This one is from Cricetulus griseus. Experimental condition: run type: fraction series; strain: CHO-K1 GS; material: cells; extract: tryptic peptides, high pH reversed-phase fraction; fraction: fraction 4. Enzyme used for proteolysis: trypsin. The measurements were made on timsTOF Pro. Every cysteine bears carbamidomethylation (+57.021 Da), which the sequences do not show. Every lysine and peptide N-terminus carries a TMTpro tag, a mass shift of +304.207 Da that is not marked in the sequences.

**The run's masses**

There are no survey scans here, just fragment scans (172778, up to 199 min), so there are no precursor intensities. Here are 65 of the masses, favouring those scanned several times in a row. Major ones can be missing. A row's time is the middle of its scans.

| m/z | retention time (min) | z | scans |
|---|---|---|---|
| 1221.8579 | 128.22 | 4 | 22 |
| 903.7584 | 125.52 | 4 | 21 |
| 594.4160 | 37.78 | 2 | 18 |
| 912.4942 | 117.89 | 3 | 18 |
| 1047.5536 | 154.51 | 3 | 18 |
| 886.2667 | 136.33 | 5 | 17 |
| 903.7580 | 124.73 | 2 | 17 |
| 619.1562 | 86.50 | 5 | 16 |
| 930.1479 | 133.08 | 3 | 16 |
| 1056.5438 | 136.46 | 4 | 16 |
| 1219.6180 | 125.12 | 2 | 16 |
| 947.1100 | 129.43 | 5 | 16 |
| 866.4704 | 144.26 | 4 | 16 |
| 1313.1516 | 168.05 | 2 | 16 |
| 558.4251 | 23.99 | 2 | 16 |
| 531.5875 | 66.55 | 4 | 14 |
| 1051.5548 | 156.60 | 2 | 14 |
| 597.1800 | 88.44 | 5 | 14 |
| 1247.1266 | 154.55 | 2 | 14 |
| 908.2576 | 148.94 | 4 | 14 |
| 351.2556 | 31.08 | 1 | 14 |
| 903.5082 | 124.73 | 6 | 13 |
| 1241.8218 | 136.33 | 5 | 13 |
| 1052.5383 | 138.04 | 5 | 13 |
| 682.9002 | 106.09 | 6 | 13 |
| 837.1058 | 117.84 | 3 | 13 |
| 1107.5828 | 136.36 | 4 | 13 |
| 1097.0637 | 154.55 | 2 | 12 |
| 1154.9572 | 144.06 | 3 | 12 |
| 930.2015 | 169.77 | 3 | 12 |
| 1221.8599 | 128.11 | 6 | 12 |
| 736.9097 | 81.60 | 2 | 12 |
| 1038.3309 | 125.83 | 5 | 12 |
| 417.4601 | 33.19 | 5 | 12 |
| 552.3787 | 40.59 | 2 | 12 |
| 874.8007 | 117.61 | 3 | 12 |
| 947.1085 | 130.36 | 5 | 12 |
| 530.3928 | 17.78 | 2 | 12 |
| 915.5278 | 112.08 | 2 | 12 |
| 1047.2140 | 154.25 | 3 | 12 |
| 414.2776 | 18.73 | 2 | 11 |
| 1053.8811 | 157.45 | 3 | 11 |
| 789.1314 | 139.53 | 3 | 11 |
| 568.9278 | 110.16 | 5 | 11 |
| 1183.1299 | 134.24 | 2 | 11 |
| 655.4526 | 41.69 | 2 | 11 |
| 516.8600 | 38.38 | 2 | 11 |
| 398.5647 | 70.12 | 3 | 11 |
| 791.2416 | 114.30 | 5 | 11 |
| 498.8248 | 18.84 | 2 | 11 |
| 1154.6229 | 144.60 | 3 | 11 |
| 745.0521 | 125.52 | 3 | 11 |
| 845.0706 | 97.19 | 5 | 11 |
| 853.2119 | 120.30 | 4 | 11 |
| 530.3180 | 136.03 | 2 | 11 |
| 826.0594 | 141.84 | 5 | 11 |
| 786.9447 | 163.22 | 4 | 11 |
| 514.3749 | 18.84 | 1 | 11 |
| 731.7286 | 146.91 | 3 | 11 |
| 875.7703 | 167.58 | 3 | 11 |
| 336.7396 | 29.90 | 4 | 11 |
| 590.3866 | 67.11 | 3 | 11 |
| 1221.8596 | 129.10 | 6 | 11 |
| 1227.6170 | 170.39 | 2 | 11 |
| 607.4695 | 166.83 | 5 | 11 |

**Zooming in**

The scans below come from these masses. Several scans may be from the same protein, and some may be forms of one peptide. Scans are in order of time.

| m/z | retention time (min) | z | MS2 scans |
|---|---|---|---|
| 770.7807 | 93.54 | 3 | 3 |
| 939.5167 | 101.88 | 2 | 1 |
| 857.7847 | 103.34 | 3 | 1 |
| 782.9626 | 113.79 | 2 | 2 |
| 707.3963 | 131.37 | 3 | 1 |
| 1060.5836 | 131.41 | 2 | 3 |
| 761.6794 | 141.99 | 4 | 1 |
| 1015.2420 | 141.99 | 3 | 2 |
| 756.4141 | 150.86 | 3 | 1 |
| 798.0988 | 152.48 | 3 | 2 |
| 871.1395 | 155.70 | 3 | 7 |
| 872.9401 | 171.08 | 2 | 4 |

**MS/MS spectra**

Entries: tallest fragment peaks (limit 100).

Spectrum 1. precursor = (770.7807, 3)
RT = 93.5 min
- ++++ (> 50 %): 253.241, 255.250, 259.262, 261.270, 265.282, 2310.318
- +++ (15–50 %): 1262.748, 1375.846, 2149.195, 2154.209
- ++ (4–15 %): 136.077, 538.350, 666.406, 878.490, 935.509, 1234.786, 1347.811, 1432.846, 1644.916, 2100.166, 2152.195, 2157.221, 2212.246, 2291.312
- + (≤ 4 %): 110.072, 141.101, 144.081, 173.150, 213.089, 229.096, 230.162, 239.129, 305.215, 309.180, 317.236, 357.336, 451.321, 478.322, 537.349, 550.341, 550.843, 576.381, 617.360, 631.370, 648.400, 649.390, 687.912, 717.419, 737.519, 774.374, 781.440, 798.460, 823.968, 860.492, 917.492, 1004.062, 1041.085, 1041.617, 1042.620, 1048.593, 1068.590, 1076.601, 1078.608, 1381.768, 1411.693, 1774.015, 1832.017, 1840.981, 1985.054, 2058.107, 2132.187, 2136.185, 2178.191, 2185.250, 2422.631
Peak labels:
y1 +K 451.321
y2 +S 538.350
y3 +Q 666.406
y4 +D 781.440
y5 +P 878.490
y6 +G 935.509
y7 +L 1048.593
b1 +K 737.519
b3 2+ +AF 478.322
b5 2+ +SG 550.341
b6 +Y 1262.748
b7 +L 1375.846
b8 +G 1432.846
b10 +PD 1644.916
y3-H2O 648.400
y3-NH3 649.390
y5-H2O 860.492
y6-H2O 917.492
precursor 2310.318
immonium Y 136.077
whole tag 305.215
ID: KAFSGYLGPDQSK
Posterior probability: 0.90
Not ruled out: none close
Protein: S-formylglutathione hydrolase (A0A8C2MAB2)

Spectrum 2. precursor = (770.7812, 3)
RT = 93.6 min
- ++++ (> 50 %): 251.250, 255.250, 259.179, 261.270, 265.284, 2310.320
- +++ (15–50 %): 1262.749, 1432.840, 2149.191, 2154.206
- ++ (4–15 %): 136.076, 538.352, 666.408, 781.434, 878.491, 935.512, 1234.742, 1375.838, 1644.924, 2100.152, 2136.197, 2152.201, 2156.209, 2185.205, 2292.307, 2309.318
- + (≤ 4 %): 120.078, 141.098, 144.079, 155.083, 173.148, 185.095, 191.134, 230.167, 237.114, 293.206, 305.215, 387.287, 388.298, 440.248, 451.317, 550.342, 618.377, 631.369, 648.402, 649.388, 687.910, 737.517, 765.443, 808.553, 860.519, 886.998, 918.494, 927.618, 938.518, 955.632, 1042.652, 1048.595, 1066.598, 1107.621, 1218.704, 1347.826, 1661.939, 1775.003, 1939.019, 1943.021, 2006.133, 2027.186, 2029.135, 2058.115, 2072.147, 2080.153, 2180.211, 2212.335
Same precursor as scan 1 and at about the same time. Shared peaks include scan 1's b10, y1, y2, y3, y4, y5, y6 and y7.
Peak labels:
y1 +K 451.317
y2 +S 538.352
y3 +Q 666.408
y4 +D 781.434
y5 +P 878.491
y6 +G 935.512
y7 +L 1048.595
b1 +K 737.517
b2 +A 808.553
b3 +F 955.632
b4 +S 1042.652
b5 2+ +G 550.342
b6 +Y 1262.749
b7 +L 1375.838
b8 +G 1432.840
b9 2+ +P 765.443
b10 +D 1644.924
b11 2+ +Q 886.998
y3-H2O 648.402
y3-NH3 649.388
y6-NH3 918.494
a3 927.618
a6 1234.742
a7 1347.826
precursor 2310.320
immonium F 120.078
immonium Y 136.076
whole tag 305.215
ID: KAFSGYLGPDQSK
Posterior probability: 0.99
Not ruled out: none close
Protein: S-formylglutathione hydrolase (A0A8C2MAB2)

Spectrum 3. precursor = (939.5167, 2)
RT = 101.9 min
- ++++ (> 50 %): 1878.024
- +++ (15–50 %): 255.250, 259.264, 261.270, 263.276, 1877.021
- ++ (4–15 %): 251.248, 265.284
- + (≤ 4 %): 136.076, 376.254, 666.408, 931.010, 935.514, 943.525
Relative to scan 1, this peptide measures about 432.30 Da lighter. Shared peaks include scan 1's y3 and y6. Shifted by that mass: that scan's b7 to 943.525 (b6 here).
Peak labels:
y3 +QSK 666.408
y6 +GPD 935.514
b1 +A 376.254
b6 943.525
precursor-NH3 2+ 931.010
precursor 1878.024
immonium Y 136.076
ID: AFSGYLGPDQSK
Posterior probability: 0.90
Not ruled out: none close
Protein: S-formylglutathione hydrolase (A0A8C2MAB2)

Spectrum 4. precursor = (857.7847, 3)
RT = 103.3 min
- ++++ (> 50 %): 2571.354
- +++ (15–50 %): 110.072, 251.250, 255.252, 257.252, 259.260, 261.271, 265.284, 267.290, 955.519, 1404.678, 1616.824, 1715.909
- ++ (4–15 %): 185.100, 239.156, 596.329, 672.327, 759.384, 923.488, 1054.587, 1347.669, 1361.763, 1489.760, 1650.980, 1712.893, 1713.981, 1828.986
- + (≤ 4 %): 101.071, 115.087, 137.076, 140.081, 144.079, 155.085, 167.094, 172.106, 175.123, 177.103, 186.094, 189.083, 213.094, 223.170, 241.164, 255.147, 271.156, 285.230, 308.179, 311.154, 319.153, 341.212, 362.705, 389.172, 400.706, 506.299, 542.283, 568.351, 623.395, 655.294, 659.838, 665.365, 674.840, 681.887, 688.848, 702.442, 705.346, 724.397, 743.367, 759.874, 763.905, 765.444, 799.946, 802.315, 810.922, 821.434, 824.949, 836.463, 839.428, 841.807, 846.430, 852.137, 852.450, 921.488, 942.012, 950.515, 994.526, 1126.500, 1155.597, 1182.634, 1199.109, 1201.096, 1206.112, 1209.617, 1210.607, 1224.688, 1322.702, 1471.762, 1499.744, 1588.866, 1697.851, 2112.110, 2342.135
Peak labels:
y6 672.327
y7 +A 743.367
y9 +VI 955.519
y10 +V 1054.587
y12 +GL 1224.688
y13 +H 1361.763
y16 2+ +ASE 824.949
b3 +SGF 596.329
b4 +Q 724.397
b5 +Q 852.450
b6 +A 923.488
b7 +A 994.526
b9 +SE 1210.607
b10 +H 1347.669
b11 +G 1404.678
b12 2+ +L 759.384
b13 +V 1616.824
b14 +V 1715.909
b15 +I 1828.986
b16 2+ +A 950.515
b18 +PD 2112.110
b21 2+ +TSP 1199.109
y2-NH3 255.147
y6-NH3 655.294
y8-NH3 839.428
b12-H2O 1499.744
b16-NH3 2+ 942.012
a3 568.351
precursor 2571.354
immonium Q 101.071
immonium H 110.072
ID: SGFQQAASEHGLVVIAPDTSPR
Posterior probability: 0.99
Not ruled out: none close
Protein: S-formylglutathione hydrolase (A0A8C2MAB2)

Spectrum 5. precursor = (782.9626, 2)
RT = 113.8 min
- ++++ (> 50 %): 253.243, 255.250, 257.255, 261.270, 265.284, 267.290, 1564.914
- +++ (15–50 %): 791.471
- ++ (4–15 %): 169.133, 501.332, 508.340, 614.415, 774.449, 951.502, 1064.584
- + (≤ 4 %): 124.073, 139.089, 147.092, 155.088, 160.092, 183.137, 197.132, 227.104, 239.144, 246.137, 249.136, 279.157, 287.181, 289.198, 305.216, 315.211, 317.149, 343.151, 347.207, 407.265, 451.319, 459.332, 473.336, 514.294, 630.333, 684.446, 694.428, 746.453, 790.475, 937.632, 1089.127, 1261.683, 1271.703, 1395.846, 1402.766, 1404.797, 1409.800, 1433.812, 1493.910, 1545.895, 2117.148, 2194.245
Peak labels:
y1 +K 451.319
y2 +G 508.340
y4 +PW 791.471
y5 +C 951.502
y6 +L 1064.584
b2 +PV 501.332
b3 +L 614.415
b4 +C 774.449
a2 473.336
a4 746.453
precursor 1564.914
whole tag 305.216
ID: PVLCPWGK
Posterior probability: 0.90
Not ruled out: none close
Protein: S-formylglutathione hydrolase (A0A8C2MAB2)

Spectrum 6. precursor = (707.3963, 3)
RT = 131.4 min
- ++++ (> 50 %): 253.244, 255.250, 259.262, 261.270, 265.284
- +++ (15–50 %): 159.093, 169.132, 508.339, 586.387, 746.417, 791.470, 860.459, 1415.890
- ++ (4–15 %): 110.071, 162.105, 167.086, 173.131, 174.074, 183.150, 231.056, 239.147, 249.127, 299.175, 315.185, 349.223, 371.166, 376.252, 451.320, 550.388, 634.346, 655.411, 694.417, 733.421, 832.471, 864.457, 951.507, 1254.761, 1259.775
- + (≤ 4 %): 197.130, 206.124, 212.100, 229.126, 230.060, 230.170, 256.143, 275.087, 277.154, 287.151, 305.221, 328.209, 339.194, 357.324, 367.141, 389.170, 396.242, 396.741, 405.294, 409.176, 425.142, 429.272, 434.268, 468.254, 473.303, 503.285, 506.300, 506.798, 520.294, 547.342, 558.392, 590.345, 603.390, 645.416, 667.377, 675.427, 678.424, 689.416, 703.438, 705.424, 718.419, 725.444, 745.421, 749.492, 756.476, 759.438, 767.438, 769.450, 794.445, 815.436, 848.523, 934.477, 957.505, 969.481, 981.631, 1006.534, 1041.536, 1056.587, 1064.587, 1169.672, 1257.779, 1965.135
Relative to scan 5, this peptide measures about 555.26 Da heavier. Shared peaks include that scan's y1, y2, y4, y5 and y6. Shifted by that mass: that scan's b2 to 1056.587 (b7 here), b3 to 1169.672 (b8 here).
Peak labels:
y1 +K 451.320
y2 +G 508.339
y3 +W 694.417
y4 +P 791.470
y4 2+ 396.242
y5 +C 951.507
y6 +L 1064.587
b1 +A 376.252
b2 +P 473.303
b3 +I 586.387
b4 +C 746.417
b5 +N 860.459
b6 +P 957.505
b7 +V 1056.587
b8 +L 1169.672
y3-NH3 2+ 339.194
y5-NH3 934.477
y12-NH3 2+ 864.457
a3 558.392
a4 718.419
a5 832.471
immonium W 159.093
ID: APICNPVLCPWGK
Posterior probability: 0.99
Not ruled out: none close
Protein: S-formylglutathione hydrolase (A0A8C2MAB2)

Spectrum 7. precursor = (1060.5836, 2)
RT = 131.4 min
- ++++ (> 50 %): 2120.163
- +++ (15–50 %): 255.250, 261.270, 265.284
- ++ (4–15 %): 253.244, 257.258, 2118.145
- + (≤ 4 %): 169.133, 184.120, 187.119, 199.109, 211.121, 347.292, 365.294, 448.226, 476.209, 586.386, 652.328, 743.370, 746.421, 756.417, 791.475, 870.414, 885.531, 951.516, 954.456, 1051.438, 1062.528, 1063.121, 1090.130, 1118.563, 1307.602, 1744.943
The same neutral mass as scan 6, at another charge and at about the same time. The peaks in common include that scan's b3, b4, y4 and y5.
Peak labels:
y4 791.475
y5 +C 951.516
y12 1744.943
b3 +API 586.386
b4 +C 746.421
precursor 2120.163
ID: APICNPVLCPWGK
Posterior probability: 0.85
Not ruled out: none close
Protein: S-formylglutathione hydrolase (A0A8C2MAB2)

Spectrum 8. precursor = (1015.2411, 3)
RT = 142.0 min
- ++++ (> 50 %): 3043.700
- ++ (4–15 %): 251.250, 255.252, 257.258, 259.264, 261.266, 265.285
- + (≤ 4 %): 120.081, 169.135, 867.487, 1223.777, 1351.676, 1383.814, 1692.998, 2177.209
Peak labels:
y5 1223.777
y6 +C 1383.814
y9 +PVL 1692.998
y13 2177.209
b6 867.487
b10 1351.676
precursor 3043.700
immonium F 120.081
ID: SVSAFAPICNPVLCPWGKK
Posterior probability: 0.60
Not ruled out: none close
Protein: S-formylglutathione hydrolase (A0A8C2MAB2), if the peptide is right

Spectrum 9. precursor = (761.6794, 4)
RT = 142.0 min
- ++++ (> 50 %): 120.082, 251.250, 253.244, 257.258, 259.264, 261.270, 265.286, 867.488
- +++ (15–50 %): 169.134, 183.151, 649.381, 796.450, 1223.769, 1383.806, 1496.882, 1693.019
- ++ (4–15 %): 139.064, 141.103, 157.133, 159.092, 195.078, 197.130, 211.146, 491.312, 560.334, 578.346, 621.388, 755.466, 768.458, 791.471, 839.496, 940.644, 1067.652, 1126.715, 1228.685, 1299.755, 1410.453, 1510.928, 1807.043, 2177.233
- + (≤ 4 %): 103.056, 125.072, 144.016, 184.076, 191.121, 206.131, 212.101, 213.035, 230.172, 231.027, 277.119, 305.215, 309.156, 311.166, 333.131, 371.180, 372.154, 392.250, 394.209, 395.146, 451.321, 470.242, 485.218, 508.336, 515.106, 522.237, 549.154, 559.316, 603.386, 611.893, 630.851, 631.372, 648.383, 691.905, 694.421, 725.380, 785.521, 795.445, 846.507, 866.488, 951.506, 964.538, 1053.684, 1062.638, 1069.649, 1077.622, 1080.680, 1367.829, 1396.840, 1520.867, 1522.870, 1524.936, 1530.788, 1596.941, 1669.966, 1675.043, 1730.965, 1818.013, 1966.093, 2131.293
Peak labels:
y1 +K 451.321
y3 +GK 940.644
y4 +W 1126.715
y5 +P 1223.769
y6 +C 1383.806
y7 +L 1496.882
y9 +PV 1693.019
y10 +N 1807.043
y13 +PIC 2177.233
b1 +S 392.250
b2 +V 491.312
b3 +S 578.346
b4 +A 649.381
b5 +F 796.450
b6 +A 867.488
b7 +P 964.538
b8 +I 1077.622
b3-H2O 560.334
b4-H2O 631.372
b12-NH3 1530.788
a4 621.388
a5 768.458
a6 839.496
internal PVLC 470.242
internal PICN 485.218
immonium F 120.082
immonium W 159.092
whole tag 305.215
ID: SVSAFAPICNPVLCPWGKK
Posterior probability: 0.99
Not ruled out: none close
Protein: S-formylglutathione hydrolase (A0A8C2MAB2)

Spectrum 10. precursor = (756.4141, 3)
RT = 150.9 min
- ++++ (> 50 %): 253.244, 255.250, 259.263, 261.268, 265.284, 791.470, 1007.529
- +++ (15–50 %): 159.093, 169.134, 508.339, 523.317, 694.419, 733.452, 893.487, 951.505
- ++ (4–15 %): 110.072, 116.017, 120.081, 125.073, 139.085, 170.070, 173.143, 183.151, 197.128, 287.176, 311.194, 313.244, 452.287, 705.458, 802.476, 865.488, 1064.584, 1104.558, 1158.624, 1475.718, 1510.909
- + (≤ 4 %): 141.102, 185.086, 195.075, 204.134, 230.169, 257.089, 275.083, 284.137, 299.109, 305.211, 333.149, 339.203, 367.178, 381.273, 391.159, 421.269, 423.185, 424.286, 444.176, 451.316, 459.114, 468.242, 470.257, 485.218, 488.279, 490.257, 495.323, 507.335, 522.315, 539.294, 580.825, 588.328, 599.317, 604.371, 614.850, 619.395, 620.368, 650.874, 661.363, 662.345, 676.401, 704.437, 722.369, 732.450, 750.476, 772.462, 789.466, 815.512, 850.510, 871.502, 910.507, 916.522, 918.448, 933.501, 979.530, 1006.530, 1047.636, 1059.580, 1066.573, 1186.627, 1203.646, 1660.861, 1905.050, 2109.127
Relative to scan 6, this peptide measures about 147.05 Da heavier. Recurring here: that scan's y1, y2, y3, y4, y5 and y6. Moved by the same mass: scan 6's b1 to 523.317 (b2 here), b2 to 620.368 (b3 here), b3 to 733.452 (b4 here), b4 to 893.487 (b5 here), b5 to 1007.529 (b6 here).
Peak labels:
y1 +K 451.316
y2 +G 508.339
y3 +W 694.419
y4 +P 791.470
y5 +C 951.505
y6 +L 1064.584
b1 +F 452.287
b2 +A 523.317
b3 +P 620.368
b4 +I 733.452
b5 +C 893.487
b6 +N 1007.529
b8 +PV 1203.646
y3-NH3 2+ 339.203
b8-NH3 1186.627
a1 424.286
a2 495.323
a4 705.458
a5 865.488
a6 979.530
internal PICN 485.218
immonium F 120.081
immonium W 159.093
whole tag 305.211
ID: FAPICNPVLCPWGK
Posterior probability: 0.99
Not ruled out: none close
Protein: S-formylglutathione hydrolase (A0A8C2MAB2)

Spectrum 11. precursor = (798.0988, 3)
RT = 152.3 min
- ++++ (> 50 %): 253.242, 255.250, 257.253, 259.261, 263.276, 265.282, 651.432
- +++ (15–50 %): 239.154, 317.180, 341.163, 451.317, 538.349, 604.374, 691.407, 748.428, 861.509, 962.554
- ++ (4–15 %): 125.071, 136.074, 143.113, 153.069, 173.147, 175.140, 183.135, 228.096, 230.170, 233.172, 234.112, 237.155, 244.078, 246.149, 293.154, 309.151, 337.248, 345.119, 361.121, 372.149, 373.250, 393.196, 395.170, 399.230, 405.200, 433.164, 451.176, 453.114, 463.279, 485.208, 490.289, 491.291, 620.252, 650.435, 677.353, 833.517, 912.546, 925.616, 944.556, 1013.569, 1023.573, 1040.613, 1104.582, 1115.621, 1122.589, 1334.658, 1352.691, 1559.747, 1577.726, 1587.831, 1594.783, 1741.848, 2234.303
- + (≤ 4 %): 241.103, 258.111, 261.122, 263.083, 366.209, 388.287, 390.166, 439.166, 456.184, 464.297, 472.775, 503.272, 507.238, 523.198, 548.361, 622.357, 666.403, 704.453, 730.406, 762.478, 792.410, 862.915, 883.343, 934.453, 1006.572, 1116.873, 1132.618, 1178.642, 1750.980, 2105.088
Peak labels:
y1 +K 451.317
y2 +S 538.349
y3 +I 651.432
y5 +NF 912.546
y6 +Q 1040.613
b1 +W 491.291
b2 +L 604.374
b3 +S 691.407
b4 +G 748.428
b5 +L 861.509
b6 +T 962.554
b7 +C 1122.589
b9 +TE 1352.691
b11 +QN 1594.783
b12 +F 1741.848
y6-NH3 1023.573
b6-H2O 944.556
b7-H2O 1104.582
b9-H2O 1334.658
a5 833.517
precursor-NH3 3+ 792.410
internal EQN 372.149
ID: WLSGLTCTEQNFISK
Posterior probability: 0.99
Not ruled out: none close
Protein: S-formylglutathione hydrolase (A0A8C2MAB2)

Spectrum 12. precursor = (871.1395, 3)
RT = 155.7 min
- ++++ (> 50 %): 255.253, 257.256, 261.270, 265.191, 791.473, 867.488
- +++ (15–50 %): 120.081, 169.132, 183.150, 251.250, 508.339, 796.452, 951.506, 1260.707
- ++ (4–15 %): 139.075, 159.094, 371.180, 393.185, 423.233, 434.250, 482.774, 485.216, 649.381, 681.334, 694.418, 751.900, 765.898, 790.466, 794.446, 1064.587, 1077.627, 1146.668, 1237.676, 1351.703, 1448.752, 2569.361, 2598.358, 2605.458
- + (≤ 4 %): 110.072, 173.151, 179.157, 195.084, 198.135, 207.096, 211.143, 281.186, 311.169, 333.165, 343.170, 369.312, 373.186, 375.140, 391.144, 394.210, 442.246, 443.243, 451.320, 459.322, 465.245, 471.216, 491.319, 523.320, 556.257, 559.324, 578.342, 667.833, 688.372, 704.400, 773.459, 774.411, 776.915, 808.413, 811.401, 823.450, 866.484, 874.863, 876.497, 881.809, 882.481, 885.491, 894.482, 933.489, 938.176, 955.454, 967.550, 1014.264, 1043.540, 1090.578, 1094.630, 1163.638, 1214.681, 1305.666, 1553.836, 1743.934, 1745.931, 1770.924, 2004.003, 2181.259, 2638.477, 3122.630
Against scan 10, the neutral mass is about 344.18 Da heavier. Shared peaks include scan 10's y1, y2, y3, y4, y5 and y6. Moved by the same mass: scan 10's b1 to 796.452 (b5 here), b2 to 867.488 (b6 here), b4 to 1077.627 (b8 here), b5 to 1237.676 (b9 here), b6 to 1351.703 (b10 here).
Peak labels:
y1 +K 451.320
y2 +G 508.339
y3 +W 694.418
y4 +P 791.473
y5 +C 951.506
y6 +L 1064.587
y7 +V 1163.638
y8 +P 1260.707
b2 +SV 491.319
b3 +S 578.342
b4 +A 649.381
b5 +F 796.452
b6 +A 867.488
b8 +PI 1077.627
b9 +C 1237.676
b10 +N 1351.703
b11 +P 1448.752
y4-H2O 773.459
internal PI-CO 183.150
internal PI 211.143
internal NPV 311.169
internal PICN 485.216
internal PICNPV 681.334
immonium F 120.081
immonium W 159.094
ID: SVSAFAPICNPVLCPWGK
Posterior probability: 0.99
Not ruled out: none close
Protein: S-formylglutathione hydrolase (A0A8C2MAB2)

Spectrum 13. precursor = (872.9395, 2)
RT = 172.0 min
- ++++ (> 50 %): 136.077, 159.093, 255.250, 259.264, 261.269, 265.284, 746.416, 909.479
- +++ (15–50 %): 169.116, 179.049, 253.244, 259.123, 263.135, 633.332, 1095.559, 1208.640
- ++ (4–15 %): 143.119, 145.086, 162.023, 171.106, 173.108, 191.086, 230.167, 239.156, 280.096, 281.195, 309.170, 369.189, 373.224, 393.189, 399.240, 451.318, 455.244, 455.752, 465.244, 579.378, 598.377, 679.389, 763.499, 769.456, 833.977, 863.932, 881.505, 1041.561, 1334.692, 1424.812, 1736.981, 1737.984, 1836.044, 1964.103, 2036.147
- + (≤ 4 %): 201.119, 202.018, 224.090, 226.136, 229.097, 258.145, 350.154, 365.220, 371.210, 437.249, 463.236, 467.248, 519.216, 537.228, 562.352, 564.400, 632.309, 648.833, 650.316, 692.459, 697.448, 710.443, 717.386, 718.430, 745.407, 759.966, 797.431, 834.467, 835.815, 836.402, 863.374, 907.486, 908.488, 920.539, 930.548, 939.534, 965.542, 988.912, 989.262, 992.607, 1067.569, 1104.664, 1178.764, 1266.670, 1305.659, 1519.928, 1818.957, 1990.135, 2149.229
Peak labels:
y1 +C 179.049
y2 +T 280.096
y5 +SGL 537.228
y6 +L 650.316
y7 +W 836.402
b1 +C 465.244
b3 +PA 633.332
b4 +L 746.416
b5 +Y 909.479
b6 +W 1095.559
b7 +L 1208.640
y5-H2O 519.216
y6-H2O 632.309
b9-H2O 1334.692
a1 437.249
a6 1067.569
precursor-H2O 2+ 863.932
internal LSG 258.145
internal LYW 463.236
immonium Y 136.077
immonium W 159.093
ID: CPALYWLSGLTC
Posterior probability: 0.99
Not ruled out: none close
Protein: S-formylglutathione hydrolase (A0A8C2MAB2)

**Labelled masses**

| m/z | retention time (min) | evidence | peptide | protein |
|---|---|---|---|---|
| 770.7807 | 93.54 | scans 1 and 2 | KAFSGYLGPDQSK | S-formylglutathione hydrolase (A0A8C2MAB2) |
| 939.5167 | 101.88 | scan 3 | AFSGYLGPDQSK | S-formylglutathione hydrolase (A0A8C2MAB2) |
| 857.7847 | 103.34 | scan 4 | SGFQQAASEHGLVVIAPDTSPR | S-formylglutathione hydrolase (A0A8C2MAB2) |
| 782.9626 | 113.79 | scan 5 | PVLCPWGK | S-formylglutathione hydrolase (A0A8C2MAB2) |
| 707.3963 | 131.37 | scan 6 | APICNPVLCPWGK | S-formylglutathione hydrolase (A0A8C2MAB2) |
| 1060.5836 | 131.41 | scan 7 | APICNPVLCPWGK | S-formylglutathione hydrolase (A0A8C2MAB2) |
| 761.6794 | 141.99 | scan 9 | SVSAFAPICNPVLCPWGKK | S-formylglutathione hydrolase (A0A8C2MAB2) |
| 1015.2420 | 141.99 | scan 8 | SVSAFAPICNPVLCPWGKK (uncertain) | S-formylglutathione hydrolase (A0A8C2MAB2), if the peptide is right |
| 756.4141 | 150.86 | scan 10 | FAPICNPVLCPWGK | S-formylglutathione hydrolase (A0A8C2MAB2) |
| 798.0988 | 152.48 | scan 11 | WLSGLTCTEQNFISK | S-formylglutathione hydrolase (A0A8C2MAB2) |
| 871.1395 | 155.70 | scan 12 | SVSAFAPICNPVLCPWGK | S-formylglutathione hydrolase (A0A8C2MAB2) |
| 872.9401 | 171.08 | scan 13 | CPALYWLSGLTC | S-formylglutathione hydrolase (A0A8C2MAB2) |

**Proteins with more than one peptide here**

- Scans 1, 2, 3, 4, 5, 6, 7, 9, 10, 11, 12 and 13: 10 peptides of S-formylglutathione hydrolase (A0A8C2MAB2). These scans cover residues 55-96 and 178-208 of its 292 residues. Scan 8 may belong here too.